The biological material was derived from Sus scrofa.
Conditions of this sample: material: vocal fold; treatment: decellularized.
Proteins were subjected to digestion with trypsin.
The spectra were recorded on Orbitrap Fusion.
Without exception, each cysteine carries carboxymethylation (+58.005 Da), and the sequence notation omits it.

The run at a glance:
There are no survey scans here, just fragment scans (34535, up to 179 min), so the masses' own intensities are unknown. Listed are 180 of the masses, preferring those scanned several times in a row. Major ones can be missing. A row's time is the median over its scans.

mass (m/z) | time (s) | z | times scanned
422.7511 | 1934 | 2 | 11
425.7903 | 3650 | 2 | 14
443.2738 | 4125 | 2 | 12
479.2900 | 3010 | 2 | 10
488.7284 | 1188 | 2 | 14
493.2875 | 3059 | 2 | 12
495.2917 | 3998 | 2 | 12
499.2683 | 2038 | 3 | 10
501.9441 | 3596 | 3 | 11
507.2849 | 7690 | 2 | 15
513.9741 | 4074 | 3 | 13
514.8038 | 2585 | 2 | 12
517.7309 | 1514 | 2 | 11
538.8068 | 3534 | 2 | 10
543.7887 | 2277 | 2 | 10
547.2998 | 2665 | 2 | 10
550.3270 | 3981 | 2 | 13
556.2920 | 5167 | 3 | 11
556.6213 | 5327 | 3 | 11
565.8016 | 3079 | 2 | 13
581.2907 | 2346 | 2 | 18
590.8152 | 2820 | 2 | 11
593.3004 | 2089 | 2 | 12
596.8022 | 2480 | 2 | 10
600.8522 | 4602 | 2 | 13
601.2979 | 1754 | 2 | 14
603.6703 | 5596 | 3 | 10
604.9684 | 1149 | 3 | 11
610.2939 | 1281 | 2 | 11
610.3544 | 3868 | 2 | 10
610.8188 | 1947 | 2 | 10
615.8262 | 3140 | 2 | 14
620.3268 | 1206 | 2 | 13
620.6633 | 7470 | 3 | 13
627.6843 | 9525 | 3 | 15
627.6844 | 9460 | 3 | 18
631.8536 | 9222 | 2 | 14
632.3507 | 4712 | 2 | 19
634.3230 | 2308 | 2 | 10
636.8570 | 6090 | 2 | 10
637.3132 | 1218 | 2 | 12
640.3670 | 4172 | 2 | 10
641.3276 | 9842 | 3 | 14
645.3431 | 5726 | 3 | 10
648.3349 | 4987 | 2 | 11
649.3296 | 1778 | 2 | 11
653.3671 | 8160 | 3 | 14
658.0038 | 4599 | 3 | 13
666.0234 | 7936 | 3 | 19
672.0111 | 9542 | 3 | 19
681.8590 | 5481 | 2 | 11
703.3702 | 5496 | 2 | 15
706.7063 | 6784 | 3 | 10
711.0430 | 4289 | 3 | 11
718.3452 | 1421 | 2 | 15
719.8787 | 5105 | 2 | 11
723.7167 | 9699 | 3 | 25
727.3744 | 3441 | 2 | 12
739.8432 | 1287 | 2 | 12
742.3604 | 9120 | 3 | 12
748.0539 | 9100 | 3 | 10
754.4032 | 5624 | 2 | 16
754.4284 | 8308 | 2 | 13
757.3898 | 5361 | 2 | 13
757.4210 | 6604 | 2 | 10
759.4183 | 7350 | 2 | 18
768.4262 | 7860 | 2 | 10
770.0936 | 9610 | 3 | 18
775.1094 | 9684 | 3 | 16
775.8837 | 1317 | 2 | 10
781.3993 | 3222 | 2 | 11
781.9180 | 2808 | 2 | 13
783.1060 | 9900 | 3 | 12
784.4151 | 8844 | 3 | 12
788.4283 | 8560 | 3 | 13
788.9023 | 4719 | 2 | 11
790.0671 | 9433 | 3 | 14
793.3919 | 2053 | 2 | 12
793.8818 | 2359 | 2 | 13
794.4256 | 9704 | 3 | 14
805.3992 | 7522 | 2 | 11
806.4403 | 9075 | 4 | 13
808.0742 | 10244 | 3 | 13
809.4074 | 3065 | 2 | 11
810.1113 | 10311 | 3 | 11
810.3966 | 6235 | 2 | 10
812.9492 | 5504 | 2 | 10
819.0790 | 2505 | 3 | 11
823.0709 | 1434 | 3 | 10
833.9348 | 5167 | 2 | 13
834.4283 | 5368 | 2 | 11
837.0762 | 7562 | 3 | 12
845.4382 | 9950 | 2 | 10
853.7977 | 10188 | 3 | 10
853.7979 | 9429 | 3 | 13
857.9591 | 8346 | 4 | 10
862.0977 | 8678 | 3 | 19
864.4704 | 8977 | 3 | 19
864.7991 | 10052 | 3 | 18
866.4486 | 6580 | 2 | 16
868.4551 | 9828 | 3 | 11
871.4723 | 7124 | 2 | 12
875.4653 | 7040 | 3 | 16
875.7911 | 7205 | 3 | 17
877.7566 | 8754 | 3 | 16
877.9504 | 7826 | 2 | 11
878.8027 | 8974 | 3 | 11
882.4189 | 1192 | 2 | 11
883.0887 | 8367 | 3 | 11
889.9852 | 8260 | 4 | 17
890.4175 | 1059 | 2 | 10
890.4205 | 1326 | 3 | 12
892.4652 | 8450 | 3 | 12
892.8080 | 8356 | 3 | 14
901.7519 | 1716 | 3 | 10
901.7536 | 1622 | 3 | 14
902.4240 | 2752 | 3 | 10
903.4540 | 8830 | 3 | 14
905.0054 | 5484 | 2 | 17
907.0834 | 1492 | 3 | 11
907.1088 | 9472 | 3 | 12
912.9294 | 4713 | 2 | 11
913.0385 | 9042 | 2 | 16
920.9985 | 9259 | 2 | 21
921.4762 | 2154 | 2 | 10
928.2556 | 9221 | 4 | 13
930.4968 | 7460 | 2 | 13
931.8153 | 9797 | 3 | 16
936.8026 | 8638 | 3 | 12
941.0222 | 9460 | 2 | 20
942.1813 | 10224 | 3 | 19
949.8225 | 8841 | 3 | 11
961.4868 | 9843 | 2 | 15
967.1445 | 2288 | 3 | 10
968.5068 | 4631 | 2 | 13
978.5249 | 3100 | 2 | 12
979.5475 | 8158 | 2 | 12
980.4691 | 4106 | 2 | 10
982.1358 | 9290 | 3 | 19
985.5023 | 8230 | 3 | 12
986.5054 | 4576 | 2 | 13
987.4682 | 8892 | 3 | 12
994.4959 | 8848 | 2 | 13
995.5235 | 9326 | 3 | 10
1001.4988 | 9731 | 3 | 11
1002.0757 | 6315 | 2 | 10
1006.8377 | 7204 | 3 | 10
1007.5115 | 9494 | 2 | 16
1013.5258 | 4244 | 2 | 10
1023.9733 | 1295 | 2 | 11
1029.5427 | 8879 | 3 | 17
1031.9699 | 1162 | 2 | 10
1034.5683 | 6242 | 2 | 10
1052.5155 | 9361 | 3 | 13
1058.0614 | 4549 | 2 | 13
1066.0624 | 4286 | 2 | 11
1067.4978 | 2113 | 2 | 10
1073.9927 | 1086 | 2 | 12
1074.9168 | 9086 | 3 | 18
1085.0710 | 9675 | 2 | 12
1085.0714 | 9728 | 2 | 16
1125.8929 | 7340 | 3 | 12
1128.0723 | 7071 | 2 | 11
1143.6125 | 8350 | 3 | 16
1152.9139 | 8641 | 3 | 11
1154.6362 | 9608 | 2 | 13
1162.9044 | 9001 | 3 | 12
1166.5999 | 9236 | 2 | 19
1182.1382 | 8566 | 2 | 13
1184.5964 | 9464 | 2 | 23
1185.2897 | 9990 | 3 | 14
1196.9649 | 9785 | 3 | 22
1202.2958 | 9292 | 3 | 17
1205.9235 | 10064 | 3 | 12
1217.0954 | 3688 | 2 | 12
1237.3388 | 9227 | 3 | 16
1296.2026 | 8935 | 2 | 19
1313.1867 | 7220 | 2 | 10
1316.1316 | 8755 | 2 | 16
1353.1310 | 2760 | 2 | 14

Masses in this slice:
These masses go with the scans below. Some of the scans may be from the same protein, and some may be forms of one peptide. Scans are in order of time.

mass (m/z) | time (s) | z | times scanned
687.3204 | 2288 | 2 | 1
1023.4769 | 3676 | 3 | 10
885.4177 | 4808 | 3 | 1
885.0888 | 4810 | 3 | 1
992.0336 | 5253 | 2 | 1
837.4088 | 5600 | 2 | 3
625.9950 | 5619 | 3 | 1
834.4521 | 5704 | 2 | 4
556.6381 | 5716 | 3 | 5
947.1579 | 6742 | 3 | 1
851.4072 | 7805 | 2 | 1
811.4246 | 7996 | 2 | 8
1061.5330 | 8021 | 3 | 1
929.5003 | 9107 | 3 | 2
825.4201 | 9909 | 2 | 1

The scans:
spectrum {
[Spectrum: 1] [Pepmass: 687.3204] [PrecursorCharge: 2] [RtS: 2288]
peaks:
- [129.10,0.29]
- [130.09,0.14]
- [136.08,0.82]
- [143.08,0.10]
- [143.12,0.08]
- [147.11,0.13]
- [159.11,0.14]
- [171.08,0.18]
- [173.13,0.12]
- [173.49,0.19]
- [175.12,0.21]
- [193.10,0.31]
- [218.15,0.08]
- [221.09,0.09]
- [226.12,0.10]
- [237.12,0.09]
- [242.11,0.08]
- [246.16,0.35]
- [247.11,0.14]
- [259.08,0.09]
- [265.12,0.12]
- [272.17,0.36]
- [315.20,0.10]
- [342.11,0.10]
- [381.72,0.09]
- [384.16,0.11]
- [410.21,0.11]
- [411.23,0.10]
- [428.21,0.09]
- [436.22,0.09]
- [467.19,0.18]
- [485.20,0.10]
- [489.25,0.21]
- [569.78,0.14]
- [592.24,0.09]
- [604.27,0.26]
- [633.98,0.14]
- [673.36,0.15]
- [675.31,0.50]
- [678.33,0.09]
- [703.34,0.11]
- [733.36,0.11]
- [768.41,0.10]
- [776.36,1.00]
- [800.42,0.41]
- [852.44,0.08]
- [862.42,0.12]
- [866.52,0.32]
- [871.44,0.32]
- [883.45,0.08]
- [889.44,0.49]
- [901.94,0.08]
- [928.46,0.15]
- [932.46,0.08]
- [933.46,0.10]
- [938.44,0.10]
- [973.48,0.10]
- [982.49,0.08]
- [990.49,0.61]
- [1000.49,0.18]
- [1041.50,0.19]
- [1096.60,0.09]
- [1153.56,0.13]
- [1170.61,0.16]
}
Fragment ions:
y1 +R	175.12
y2 +A	246.16
y4 +QD	489.25
y5 +D	604.27
y6 +A	675.31
y7 +T	776.36
y8 +L	889.44
y9 +T	990.49
y10 +Y	1153.56
b2 +GY	221.09
b3 +Y	384.16
b4 +T	485.20
y8-18	871.44
y8-18^2	436.22
b4-18	467.19
a2	193.10
internal YT-28	237.12
internal YT-18	247.11
internal YT	265.12
Imm-Y	136.08
Suggested sequence: GYYTLTADQDAR (prob. 99%)
Protein: Integrin beta (ITGB4, A0A8D0UQH9)

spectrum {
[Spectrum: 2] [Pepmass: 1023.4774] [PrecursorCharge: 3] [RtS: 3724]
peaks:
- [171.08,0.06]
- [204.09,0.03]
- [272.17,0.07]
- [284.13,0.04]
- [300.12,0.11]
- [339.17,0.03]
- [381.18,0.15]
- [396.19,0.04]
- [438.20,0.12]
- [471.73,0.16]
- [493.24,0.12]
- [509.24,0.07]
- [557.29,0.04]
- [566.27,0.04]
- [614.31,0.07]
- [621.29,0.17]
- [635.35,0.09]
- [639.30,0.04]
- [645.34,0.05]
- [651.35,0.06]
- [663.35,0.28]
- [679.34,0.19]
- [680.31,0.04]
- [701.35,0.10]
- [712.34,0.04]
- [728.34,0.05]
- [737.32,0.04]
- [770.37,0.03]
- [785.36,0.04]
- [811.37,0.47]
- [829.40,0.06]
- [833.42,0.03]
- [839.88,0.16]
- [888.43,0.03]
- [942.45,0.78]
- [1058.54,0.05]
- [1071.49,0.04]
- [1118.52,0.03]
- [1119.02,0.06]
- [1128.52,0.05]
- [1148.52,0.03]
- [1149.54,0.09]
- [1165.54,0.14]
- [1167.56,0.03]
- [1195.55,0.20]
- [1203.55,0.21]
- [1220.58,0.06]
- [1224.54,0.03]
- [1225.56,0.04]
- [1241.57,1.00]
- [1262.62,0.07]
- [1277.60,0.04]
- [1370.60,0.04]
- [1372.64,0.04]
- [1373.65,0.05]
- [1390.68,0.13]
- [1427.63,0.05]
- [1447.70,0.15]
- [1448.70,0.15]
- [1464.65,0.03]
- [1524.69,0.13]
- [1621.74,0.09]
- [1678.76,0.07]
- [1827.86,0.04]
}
Fragment ions: no assignments
Suggested sequence: unassigned

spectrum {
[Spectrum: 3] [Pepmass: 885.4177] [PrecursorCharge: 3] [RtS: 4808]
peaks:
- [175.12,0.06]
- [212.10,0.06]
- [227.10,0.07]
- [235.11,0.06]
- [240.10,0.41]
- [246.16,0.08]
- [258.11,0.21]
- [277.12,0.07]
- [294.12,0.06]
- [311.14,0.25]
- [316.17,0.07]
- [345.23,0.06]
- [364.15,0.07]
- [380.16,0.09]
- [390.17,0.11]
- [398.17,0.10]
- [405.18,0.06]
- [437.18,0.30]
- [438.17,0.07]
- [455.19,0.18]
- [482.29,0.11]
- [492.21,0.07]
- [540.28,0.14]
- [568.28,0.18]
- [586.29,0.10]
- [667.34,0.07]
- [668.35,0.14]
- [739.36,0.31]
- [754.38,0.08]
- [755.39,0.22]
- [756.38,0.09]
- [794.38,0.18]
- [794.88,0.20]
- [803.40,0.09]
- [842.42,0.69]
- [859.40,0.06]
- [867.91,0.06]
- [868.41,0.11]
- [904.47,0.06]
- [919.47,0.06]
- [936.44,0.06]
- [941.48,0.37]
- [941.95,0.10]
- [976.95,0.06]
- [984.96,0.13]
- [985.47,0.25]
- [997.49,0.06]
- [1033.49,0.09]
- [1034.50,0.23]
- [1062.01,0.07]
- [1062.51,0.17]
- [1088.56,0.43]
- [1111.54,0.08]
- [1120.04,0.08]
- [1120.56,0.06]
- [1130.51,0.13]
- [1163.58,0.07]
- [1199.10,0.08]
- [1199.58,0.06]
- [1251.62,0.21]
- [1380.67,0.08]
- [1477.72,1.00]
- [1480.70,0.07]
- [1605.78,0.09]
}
Fragment ions:
y1 +R	175.12
y2 +A	246.16
y3 +V	345.23
y4 +H	482.29
y6 +GE	668.35
y7 +S	755.39
y8 +S	842.42
y9 +V	941.48
y10 +F	1088.56
y11 +Y	1251.62
y12 +E	1380.67
y13 +P	1477.72
y13^2	739.36
y14 +Q	1605.78
y14^2	803.40
y15^2 +E	867.91
y17^2 +SF	984.96
y18^2 +V	1034.50
b2 +EQ	258.11
b6	586.29
y14-17^2	794.88
y15-17^2	859.40
b2-18	240.10
b3-18	311.14
b4-18	398.17
b5-18	455.19
b6-18	568.28
b7-18	667.34
b8-18	754.38
internal PE	227.10
internal SF	235.11
internal FE	277.12
internal SFE	364.15
internal PEY	390.17
internal FEQ	405.18
internal SFEQ	492.21
y17^2 iso1	985.47
Suggested sequence: EQASGIVSFEQPEYFVSSGEHVAR via the M+1 peak (prob. 80%); none of these (prob. 20%)
Protein: Integrin beta (ITGB4, A0A8D0UQH9), if the peptide is right

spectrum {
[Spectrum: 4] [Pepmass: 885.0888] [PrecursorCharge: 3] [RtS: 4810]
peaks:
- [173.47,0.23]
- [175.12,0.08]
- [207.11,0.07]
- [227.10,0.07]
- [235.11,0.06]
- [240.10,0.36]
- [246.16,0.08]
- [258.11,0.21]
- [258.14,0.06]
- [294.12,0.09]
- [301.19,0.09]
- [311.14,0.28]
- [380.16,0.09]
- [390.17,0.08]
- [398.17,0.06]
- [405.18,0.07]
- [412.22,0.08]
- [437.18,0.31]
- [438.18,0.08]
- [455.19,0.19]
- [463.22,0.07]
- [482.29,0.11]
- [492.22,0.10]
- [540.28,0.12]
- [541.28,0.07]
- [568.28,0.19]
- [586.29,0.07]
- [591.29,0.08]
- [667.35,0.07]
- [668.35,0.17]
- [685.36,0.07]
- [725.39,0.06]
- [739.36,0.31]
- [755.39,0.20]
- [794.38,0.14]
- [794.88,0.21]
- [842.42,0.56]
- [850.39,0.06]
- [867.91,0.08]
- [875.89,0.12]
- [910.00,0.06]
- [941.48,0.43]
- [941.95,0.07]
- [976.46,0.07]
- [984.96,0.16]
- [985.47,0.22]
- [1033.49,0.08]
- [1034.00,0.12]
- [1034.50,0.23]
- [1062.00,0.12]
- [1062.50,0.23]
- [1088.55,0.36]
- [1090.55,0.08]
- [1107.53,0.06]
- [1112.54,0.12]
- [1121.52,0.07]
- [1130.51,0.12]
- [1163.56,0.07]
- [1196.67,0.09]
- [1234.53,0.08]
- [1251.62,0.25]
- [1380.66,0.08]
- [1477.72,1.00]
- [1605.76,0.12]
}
Fragment ions:
y1 +R	175.12
y2 +A	246.16
y4 +HV	482.29
y6 +GE	668.35
y7 +S	755.39
y8 +S	842.42
y9 +V	941.48
y10 +F	1088.55
y11 +Y	1251.62
y12 +E	1380.66
y13 +P	1477.72
y13^2	739.36
y14 +Q	1605.76
y15^2 +E	867.91
y17^2 +SF	984.96
y18^2 +V	1034.50
b2 +EQ	258.11
b6	586.29
b7 +V	685.36
y14-18^2	794.38
y14-17^2	794.88
y17-17^2	976.46
b2-18	240.10
b3-18	311.14
b4-18	398.17
b5-18	455.19
b6-18	568.28
b7-18	667.35
internal SF-28	207.11
internal PE	227.10
internal SF	235.11
internal SGI	258.14
internal PEY	390.17
internal FEQ	405.18
internal VSFE	463.22
internal SFEQ	492.22
y17^2 iso1	985.47
Suggested sequence: EQASGIVSFEQPEYFVSSGEHVAR (prob. 99%)
Protein: Integrin beta (ITGB4, A0A8D0UQH9)

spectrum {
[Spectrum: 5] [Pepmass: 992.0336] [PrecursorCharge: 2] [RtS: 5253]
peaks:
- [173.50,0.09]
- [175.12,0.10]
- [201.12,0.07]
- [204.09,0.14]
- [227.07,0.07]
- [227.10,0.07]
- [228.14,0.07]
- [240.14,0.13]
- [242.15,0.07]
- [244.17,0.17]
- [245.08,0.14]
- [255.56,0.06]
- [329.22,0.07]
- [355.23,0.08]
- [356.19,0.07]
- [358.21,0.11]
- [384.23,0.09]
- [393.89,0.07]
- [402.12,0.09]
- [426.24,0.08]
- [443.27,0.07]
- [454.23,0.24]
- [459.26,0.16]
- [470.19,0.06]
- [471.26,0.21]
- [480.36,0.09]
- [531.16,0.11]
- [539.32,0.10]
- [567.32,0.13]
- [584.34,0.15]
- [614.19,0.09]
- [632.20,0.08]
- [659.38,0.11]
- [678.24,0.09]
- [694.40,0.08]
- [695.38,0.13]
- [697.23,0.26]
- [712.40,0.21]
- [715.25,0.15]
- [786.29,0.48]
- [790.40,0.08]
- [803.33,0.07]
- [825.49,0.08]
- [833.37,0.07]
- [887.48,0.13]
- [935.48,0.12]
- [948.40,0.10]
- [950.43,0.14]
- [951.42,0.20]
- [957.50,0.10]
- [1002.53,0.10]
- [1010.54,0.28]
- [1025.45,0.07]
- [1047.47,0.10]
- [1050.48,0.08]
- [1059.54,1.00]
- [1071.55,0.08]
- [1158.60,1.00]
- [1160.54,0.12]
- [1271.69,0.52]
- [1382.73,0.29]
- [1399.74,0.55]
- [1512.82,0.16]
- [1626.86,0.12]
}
Fragment ions:
y2 +PK	244.17
y3 +N	358.21
y4 +T	459.26
y6 +TV	659.38
y8 +DL	887.48
y10 +GD	1059.54
y11 +V	1158.60
y12 +I	1271.69
y13 +Q	1399.74
y14 +I	1512.82
y15 +N	1626.86
b2 +LS	201.12
b5 +GVN	471.26
b6 +I	584.34
b7 +Q	712.40
b8 +I	825.49
y13-17	1382.73
b3-18	240.14
b5-17	454.23
b6-17	567.32
b7-18	694.40
b7-17	695.38
internal NI	228.14
internal IQ	242.15
internal IQI	355.23
internal NIQ	356.19
internal GVNI	384.23
Suggested sequence: LSGVNIQIVGDDLTVTNPK (prob. 90%)
Protein: a variant or close relative of Beta-enolase (ENO3, Q1KYT0)

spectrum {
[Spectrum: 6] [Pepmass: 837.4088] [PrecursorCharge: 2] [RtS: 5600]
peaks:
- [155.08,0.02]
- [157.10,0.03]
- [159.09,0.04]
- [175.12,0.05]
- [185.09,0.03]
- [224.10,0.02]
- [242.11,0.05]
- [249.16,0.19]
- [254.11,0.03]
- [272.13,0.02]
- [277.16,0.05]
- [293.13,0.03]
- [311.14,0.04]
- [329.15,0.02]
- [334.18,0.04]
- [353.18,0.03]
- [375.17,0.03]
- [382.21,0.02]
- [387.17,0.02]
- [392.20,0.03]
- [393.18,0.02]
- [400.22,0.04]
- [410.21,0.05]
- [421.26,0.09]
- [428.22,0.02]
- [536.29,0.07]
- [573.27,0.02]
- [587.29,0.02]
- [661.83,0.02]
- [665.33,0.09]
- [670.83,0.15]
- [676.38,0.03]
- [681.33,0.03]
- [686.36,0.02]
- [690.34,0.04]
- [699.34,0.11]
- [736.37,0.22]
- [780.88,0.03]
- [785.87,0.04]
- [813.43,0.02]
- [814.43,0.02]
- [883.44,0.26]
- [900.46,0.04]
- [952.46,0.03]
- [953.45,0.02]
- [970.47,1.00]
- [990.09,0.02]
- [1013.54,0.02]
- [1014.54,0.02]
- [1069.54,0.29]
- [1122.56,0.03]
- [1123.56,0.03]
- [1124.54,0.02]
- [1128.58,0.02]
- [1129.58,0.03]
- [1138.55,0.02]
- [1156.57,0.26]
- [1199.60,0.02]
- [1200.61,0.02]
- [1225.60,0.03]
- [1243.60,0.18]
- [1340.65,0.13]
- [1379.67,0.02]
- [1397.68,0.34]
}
Fragment ions:
y1 +R	175.12
y3 +FV	421.26
y4 +D	536.29
y5 +E	665.33
y6 +A	736.37
y7 +F	883.44
y8 +S	970.47
y9 +V	1069.54
y10 +S	1156.57
y11 +S	1243.60
y12 +P	1340.65
y12^2	670.83
y13 +G	1397.68
y13^2	699.34
y14^2 +Y	780.88
b2 +LY	277.16
b3 +G	334.18
b11	1138.55
y8-18	952.46
y8-17	953.45
y11-18	1225.60
y12-18^2	661.83
y13-18	1379.67
y13-18^2	690.34
b6-18	587.29
b7-18	686.36
a2	249.16
internal GP	155.08
internal PS-28	157.10
internal PS	185.09
internal GPS-18	224.10
internal GPS	242.11
internal PSS-18	254.11
internal PSS	272.13
internal GPSS	329.15
Suggested sequence: LYGPSSVSFAEDFVR (prob. 99%)
Protein: Serpin H1 (A0A480U2E1)

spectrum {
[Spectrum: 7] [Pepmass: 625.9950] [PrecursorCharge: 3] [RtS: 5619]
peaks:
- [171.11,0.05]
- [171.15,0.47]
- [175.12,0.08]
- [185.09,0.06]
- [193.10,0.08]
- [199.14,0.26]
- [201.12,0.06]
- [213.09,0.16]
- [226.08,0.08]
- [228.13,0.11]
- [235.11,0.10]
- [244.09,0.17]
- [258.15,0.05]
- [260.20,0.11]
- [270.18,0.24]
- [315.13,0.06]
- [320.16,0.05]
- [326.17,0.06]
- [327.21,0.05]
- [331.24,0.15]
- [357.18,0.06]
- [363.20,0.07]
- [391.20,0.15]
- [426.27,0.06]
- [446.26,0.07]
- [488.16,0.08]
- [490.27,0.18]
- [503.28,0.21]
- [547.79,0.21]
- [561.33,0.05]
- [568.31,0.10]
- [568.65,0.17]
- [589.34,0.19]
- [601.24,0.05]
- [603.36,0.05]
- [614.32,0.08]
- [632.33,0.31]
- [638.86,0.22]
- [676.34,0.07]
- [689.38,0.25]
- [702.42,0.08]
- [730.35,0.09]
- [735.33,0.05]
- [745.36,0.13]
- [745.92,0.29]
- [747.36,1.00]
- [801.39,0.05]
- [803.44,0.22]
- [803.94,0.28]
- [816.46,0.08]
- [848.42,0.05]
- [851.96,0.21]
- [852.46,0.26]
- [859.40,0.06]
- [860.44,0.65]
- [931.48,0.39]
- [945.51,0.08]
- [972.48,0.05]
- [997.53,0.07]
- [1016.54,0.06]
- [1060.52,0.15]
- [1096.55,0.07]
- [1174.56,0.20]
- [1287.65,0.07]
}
Fragment ions:
y2 +LK	260.20
y3 +A	331.24
y4 +D	446.26
y5 +G	503.28
y6 +E	632.33
y7 +D	747.36
y8 +I	860.44
y9 +A	931.48
y10 +E	1060.52
y11 +N	1174.56
y12 +I	1287.65
b2 +VV	199.14
b3 +A	270.18
b5 +VG	426.27
b6 +Y	589.34
b7 +I	702.42
b8 +N	816.46
b9 +E	945.51
b10 +A	1016.54
y6-18	614.32
a2	171.15
internal VA	171.11
internal NE-18	226.08
internal IN	228.13
internal NE	244.09
internal NEA	315.13
internal VGY	320.16
internal VAVG	327.21
internal INE	357.18
internal YIN	391.20
Suggested sequence: VVAVGYINEAIDEGDALK (prob. 99%)
Protein: IQ motif containing GTPase activating protein 2 (IQGAP2, A0A8D2A983)

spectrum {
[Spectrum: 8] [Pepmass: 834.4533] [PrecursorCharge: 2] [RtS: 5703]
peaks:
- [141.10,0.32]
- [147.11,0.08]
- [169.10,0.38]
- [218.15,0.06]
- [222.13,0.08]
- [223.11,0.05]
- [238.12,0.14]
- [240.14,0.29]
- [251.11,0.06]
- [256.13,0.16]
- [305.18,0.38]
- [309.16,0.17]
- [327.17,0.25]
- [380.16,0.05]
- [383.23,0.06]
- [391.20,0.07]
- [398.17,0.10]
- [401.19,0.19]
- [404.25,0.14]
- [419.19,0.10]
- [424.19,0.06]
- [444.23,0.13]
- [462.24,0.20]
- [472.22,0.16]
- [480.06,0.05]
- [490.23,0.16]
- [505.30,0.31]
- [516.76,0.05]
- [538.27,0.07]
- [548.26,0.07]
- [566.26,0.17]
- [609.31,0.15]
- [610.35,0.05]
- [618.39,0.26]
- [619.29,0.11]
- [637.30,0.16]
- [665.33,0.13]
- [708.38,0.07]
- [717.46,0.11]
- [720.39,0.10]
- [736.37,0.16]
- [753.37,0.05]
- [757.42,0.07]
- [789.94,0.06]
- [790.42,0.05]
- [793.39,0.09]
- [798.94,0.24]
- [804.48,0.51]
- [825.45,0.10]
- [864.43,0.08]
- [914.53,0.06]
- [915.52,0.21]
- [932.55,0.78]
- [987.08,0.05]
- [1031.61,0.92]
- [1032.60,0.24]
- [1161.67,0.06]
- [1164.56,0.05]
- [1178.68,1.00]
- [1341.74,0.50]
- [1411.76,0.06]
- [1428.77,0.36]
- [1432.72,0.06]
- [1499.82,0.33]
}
Fragment ions:
y1 +K	147.11
y2 +A	218.15
y3 +S	305.18
y4 +V	404.25
y5 +T	505.30
y6 +L	618.39
y7 +V	717.46
y8 +S	804.48
y9 +Q	932.55
y10 +V	1031.61
y11 +F	1178.68
y12 +Y	1341.74
y13 +S	1428.77
y14 +A	1499.82
y15^2 +P	798.94
b2 +AP	169.10
b3 +A	240.14
b4 +S	327.17
b5 +Y	490.23
b6 +F	637.30
b7 +V	736.37
b8 +Q	864.43
y9-18	914.53
y9-17	915.52
y11-17	1161.67
y13-17	1411.76
y15-18^2	789.94
y15-17^2	790.42
b3-18	222.13
b4-18	309.16
b5-18	472.22
b6-18	619.29
a2	141.10
a5	462.24
a6	609.31
precursor-18^2	825.45
internal SY-28	223.11
internal PAS-18	238.12
internal SY	251.11
internal PAS	256.13
internal SYF-18	380.16
internal SYF	398.17
internal PASY	419.19
internal YFVQ	538.27
internal PASYF	566.26
internal PASYFV	665.33
Suggested sequence: APASYFVQSVLTVSAK (prob. 99%)
Protein: Ig mu chain C region (A0A8D0WBN2)

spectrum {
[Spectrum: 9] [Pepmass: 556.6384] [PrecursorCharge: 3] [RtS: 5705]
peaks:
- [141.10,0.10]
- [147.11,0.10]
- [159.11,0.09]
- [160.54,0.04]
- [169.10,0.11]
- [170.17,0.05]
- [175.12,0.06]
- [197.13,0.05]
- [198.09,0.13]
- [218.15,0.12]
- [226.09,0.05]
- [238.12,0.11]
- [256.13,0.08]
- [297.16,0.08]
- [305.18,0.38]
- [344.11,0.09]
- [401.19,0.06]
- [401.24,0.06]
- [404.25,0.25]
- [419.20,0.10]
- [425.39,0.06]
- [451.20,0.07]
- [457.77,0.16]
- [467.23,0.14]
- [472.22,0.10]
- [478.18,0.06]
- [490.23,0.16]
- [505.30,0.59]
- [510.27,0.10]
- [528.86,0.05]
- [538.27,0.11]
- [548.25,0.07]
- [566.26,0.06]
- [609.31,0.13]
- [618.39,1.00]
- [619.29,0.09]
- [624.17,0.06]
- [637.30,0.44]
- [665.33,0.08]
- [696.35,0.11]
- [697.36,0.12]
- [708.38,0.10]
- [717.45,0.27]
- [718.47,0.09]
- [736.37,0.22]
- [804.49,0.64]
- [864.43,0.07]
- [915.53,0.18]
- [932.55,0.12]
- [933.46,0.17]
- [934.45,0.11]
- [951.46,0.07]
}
Same neutral mass as scan 8, at another charge and at about the same time. The peaks in common include scan 8's y2, y3, y4, y5, y6, y7, y8 and y9.
Fragment ions:
y1 +K	147.11
y2 +A	218.15
y3 +S	305.18
y4 +V	404.25
y5 +T	505.30
y6 +L	618.39
y7 +V	717.45
y8 +S	804.49
y9 +Q	932.55
b2 +AP	169.10
b5 +ASY	490.23
b6 +F	637.30
b7 +V	736.37
b8 +Q	864.43
b9 +S	951.46
y9-18^2	457.77
b5-18	472.22
b6-18	619.29
a2	141.10
a7	708.38
internal PAS-18	238.12
internal PAS	256.13
internal SVLT	401.24
internal PASY	419.20
internal YFVQ	538.27
internal PASYF	566.26
internal PASYFV	665.33
Suggested sequence: APASYFVQSVLTVSAK (prob. 99%)
Protein: Ig mu chain C region (A0A8D0WBN2)

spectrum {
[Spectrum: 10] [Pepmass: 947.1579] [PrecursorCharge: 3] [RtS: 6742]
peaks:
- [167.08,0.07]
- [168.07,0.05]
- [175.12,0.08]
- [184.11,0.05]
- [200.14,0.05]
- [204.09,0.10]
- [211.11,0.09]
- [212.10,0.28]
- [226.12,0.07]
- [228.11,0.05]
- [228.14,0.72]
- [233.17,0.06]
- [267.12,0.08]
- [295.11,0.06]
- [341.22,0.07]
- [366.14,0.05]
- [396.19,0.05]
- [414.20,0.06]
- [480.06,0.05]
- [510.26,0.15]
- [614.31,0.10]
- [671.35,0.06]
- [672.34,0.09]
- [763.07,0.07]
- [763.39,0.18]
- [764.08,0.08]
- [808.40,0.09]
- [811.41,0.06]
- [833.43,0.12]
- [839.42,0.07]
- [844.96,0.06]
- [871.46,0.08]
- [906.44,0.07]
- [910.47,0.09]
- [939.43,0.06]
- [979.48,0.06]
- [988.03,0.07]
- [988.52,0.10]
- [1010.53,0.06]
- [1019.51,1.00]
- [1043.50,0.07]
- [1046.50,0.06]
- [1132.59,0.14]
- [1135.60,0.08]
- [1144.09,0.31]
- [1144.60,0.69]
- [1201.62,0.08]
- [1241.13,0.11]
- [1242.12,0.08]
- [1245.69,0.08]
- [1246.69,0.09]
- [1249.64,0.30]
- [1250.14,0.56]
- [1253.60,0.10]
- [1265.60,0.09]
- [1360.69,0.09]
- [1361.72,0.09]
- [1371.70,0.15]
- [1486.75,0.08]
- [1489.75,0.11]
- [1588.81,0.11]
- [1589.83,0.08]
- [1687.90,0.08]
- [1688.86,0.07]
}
Fragment ions:
y1 +R	175.12
y5	671.35
y6 +H	808.40
y8 +PN	1019.51
y8^2	510.26
y9 +L	1132.59
y10 +L	1245.69
y11 +D	1360.69
y12 +E	1489.75
y13 +V	1588.81
y14 +V	1687.90
y17^2 +TSV	988.03
y20^2 +PSQ	1144.09
y21^2 +N[+0.9840]	1201.62
y22^2 +P	1250.14
b2 +LN	228.14
b3 +I	341.22
y6-17^2	396.19
y11-17^2	672.34
y20-17^2	1135.60
y22-18^2	1241.13
b2-17	211.11
a2	200.14
internal PN-28	184.11
internal PN	212.10
y20^2 iso1	1144.60
y10 iso1	1246.69
Suggested sequence: LNIPN[+0.9840]PSQTSVVVEDLLPNHSYVFR (prob. 75%); LNIPNPSQ[+0.9840]TSVVVEDLLPNHSYVFR (prob. 10%); LNIPNPSQTSVVVEDLLPNHSYVFR via the M+1 peak (prob. 10%)
Protein: Integrin beta (ITGB4, A0A8D0UQH9)

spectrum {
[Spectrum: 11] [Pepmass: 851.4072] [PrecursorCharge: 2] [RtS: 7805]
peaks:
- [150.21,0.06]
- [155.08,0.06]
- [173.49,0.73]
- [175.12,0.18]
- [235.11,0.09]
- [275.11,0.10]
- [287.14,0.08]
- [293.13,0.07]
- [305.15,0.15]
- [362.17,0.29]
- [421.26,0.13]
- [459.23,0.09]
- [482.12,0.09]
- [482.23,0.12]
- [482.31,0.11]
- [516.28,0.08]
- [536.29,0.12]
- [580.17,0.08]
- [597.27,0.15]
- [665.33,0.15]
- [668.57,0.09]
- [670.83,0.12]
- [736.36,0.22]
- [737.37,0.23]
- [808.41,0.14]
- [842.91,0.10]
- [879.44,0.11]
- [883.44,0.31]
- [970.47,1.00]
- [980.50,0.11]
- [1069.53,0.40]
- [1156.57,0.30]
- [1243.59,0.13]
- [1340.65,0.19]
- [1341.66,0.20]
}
Against scan 6, this peptide measures about 28.00 Da heavier. Shared peaks include scan 6's y6, y7, y8, y9, y10, y11, y12 and y12^2. Shifted by that mass: that scan's b2 to 305.15, b3 to 362.17.
Fragment ions:
y1 +R	175.12
y3 +FV	421.26
y4 +D	536.29
y5 +E	665.33
y6 +A	736.36
y7 +F	883.44
y8 +S	970.47
y9 +V	1069.53
y10 +S	1156.57
y11 +S	1243.59
y12 +P	1340.65
y12^2	670.83
b2 +[+27.9949]-LY	305.15
b3 +G	362.17
b4 +P	459.23
b2-18	287.14
precursor-17^2	842.91
internal GP	155.08
internal SF	235.11
y12 iso1	1341.66
Suggested sequence: [+27.9949]-LYGPSSVSFAEDFVR (prob. 85%); none of these (prob. 15%)
Protein: Serpin H1 (A0A480U2E1)

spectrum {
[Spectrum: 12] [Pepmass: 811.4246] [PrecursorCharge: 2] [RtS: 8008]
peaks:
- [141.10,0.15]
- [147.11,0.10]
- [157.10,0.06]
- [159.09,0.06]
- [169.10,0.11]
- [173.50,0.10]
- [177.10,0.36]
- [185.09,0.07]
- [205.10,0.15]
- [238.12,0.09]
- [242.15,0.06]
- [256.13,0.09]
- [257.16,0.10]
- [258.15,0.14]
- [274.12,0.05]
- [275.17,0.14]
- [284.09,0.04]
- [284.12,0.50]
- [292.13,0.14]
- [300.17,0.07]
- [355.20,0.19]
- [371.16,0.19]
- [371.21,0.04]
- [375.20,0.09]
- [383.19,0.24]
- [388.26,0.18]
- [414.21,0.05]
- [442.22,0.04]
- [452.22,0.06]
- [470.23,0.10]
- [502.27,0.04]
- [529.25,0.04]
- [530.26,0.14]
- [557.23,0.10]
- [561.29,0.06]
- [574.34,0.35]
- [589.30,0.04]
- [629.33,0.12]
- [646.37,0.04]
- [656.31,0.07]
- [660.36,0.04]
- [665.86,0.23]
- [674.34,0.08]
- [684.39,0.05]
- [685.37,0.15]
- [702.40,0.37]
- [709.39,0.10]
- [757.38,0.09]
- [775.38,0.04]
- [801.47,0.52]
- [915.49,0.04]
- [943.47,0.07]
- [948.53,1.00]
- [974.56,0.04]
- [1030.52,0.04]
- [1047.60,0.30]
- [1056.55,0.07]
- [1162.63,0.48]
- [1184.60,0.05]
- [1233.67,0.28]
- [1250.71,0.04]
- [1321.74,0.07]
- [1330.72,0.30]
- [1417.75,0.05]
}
Fragment ions:
y1 +K	147.11
y2 +Q	275.17
y3 +L	388.26
y4 +W	574.34
y5 +Q	702.40
y6 +V	801.47
y7 +F	948.53
y8 +V	1047.60
y9 +D	1162.63
y10 +A	1233.67
y11 +P	1330.72
y11^2	665.86
y12 +S	1417.75
b2 +GF	205.10
b3 +S	292.13
y2-18	257.16
y2-17	258.15
y5-17	685.37
b3-18	274.12
b6-18	557.23
b7-18	656.31
a2	177.10
internal PA-28	141.10
internal SP-28	157.10
internal PA	169.10
internal SP	185.09
internal SPA-18	238.12
internal LQ	242.15
internal SPA	256.13
internal PAD	284.12
internal WL	300.17
internal SPAD	371.16
internal FVQ	375.20
internal PADV	383.19
internal VQW	414.21
internal PADVF	530.26
internal FVQW	561.29
internal PADVFV	629.33
Imm-W	159.09
Suggested sequence: GFSPADVFVQWLQK (prob. 99%)
Protein: Ig mu chain C region (A0A8D0WBN2)

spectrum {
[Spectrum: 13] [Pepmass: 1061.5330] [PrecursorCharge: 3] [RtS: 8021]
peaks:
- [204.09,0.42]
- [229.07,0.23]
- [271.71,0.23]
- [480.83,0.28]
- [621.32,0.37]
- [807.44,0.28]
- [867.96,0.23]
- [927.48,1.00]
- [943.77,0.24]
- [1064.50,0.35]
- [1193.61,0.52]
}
Fragment ions:
y5	621.32
y7 +SV	807.44
y10 +EWA	1193.61
b8	927.48
Suggested sequence: HMPSVYVLPPAPEELSLQEWASVTCLVK via the M+1 peak (prob. 45%); HMPSVYVLPPAPEELSLQ[+0.9840]EWASVTCLVK (prob. 15%); none of these (prob. 40%)
The extra dalton could be deamidation or an isotope peak.
Protein: Ig mu chain C region (A0A8D0WBN2), if the peptide is right

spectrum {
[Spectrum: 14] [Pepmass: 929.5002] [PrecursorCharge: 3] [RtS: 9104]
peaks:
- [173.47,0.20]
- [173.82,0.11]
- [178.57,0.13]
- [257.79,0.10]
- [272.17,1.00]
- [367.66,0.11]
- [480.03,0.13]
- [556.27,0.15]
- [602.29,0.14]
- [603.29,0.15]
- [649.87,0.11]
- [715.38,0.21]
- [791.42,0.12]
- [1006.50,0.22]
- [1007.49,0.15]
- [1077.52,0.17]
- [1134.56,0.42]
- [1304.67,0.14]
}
Fragment ions:
y2 +PR	272.17
y5 +SQD	602.29
y6 +L	715.38
y8 +YQ	1006.50
y9 +A	1077.52
y10 +G	1134.56
y12 +GL	1304.67
Suggested sequence: AGSVPSLAAGLLFGGLAGLGAYQLSQDPR (prob. 90%)
Protein: Transmembrane protein 14C (LOC100517166, A0A8D1CA45)

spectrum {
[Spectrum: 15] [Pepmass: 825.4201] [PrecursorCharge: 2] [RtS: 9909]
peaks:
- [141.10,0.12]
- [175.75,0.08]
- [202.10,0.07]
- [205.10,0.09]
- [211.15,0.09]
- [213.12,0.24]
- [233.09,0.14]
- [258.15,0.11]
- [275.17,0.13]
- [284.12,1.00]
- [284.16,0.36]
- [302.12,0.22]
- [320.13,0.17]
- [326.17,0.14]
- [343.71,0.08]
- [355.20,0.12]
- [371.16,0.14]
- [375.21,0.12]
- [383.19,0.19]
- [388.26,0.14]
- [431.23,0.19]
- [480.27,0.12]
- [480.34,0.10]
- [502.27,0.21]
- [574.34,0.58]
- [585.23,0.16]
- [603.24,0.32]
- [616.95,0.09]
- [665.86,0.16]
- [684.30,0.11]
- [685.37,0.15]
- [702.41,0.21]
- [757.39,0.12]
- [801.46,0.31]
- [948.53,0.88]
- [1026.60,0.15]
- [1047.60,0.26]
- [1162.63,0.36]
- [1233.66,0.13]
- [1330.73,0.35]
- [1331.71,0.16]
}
Against scan 12, the neutral mass is about 27.99 Da heavier. Recurring here: that scan's y4, y6, y7, y8, y9, y10, y11 and y11^2. Moved by the same mass: scan 12's b2 to 233.09, b3 to 320.13.
Fragment ions:
y2 +QK	275.17
y3 +L	388.26
y4 +W	574.34
y6 +VQ	801.46
y7 +F	948.53
y8 +V	1047.60
y9 +D	1162.63
y10 +A	1233.66
y11 +P	1330.73
y11^2	665.86
b2 +[+27.9949]-GF	233.09
b3 +S	320.13
b6 +PAD	603.24
y2-17	258.15
y5-17	685.37
b3-18	302.12
b6-18	585.23
b7-18	684.30
a2	205.10
internal PAD	284.12
internal SPAD	371.16
internal PADV	383.19
Suggested sequence: [+27.9949]-GFSPADVFVQWLQK (prob. 55%); GFS[+27.9949]PADVFVQWLQK (prob. 30%); none of these (prob. 15%)
The site of the modification is ambiguous.
Protein: Ig mu chain C region (A0A8D0WBN2)

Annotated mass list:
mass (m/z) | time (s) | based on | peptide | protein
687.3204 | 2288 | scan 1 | GYYTLTADQDAR | ITGB4
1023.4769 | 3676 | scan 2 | unlabelled | -
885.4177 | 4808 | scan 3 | EQASGIVSFEQPEYFVSSGEHVAR via the M+1 peak (uncertain) | ITGB4, if the peptide is right
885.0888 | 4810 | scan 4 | EQASGIVSFEQPEYFVSSGEHVAR | ITGB4
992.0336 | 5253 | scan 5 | LSGVNIQIVGDDLTVTNPK | a variant or close relative of ENO3
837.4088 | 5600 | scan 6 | LYGPSSVSFAEDFVR | Serpin H1 (A0A480U2E1)
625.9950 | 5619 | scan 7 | VVAVGYINEAIDEGDALK | IQGAP2
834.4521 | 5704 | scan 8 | APASYFVQSVLTVSAK | Ig mu chain C region (A0A8D0WBN2)
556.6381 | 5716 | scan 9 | APASYFVQSVLTVSAK | Ig mu chain C region (A0A8D0WBN2)
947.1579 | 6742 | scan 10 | LNIPN[+0.9840]PSQTSVVVEDLLPNHSYVFR (modification uncertain) | ITGB4
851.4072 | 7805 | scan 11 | [+27.9949]-LYGPSSVSFAEDFVR | Serpin H1 (A0A480U2E1)
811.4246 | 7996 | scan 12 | GFSPADVFVQWLQK | Ig mu chain C region (A0A8D0WBN2)
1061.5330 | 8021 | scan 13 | HMPSVYVLPPAPEELSLQEWASVTCLVK via the M+1 peak (only a guess) | Ig mu chain C region (A0A8D0WBN2), if the peptide is right
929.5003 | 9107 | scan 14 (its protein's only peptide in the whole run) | AGSVPSLAAGLLFGGLAGLGAYQLSQDPR | Transmembrane protein 14C (A0A8D1CA45) (rests on one peptide)
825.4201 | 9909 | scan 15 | [+27.9949]-GFSPADVFVQWLQK (site uncertain) | Ig mu chain C region (A0A8D0WBN2)

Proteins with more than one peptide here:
- Scans 1, 4 and 10: 3 peptides of Integrin beta (ITGB4, A0A8D0UQH9). These scans cover residues 920-931, 987-1010 and 1621-1645 of its 1868 residues. Scan 3 may belong here too.
- Scans 8, 9, 12 and 15: 2 peptides of Ig mu chain C region (A0A8D0WBN2). These scans cover residues 541-554 and 576-591 of its 662 residues. Scan 13 may belong here too.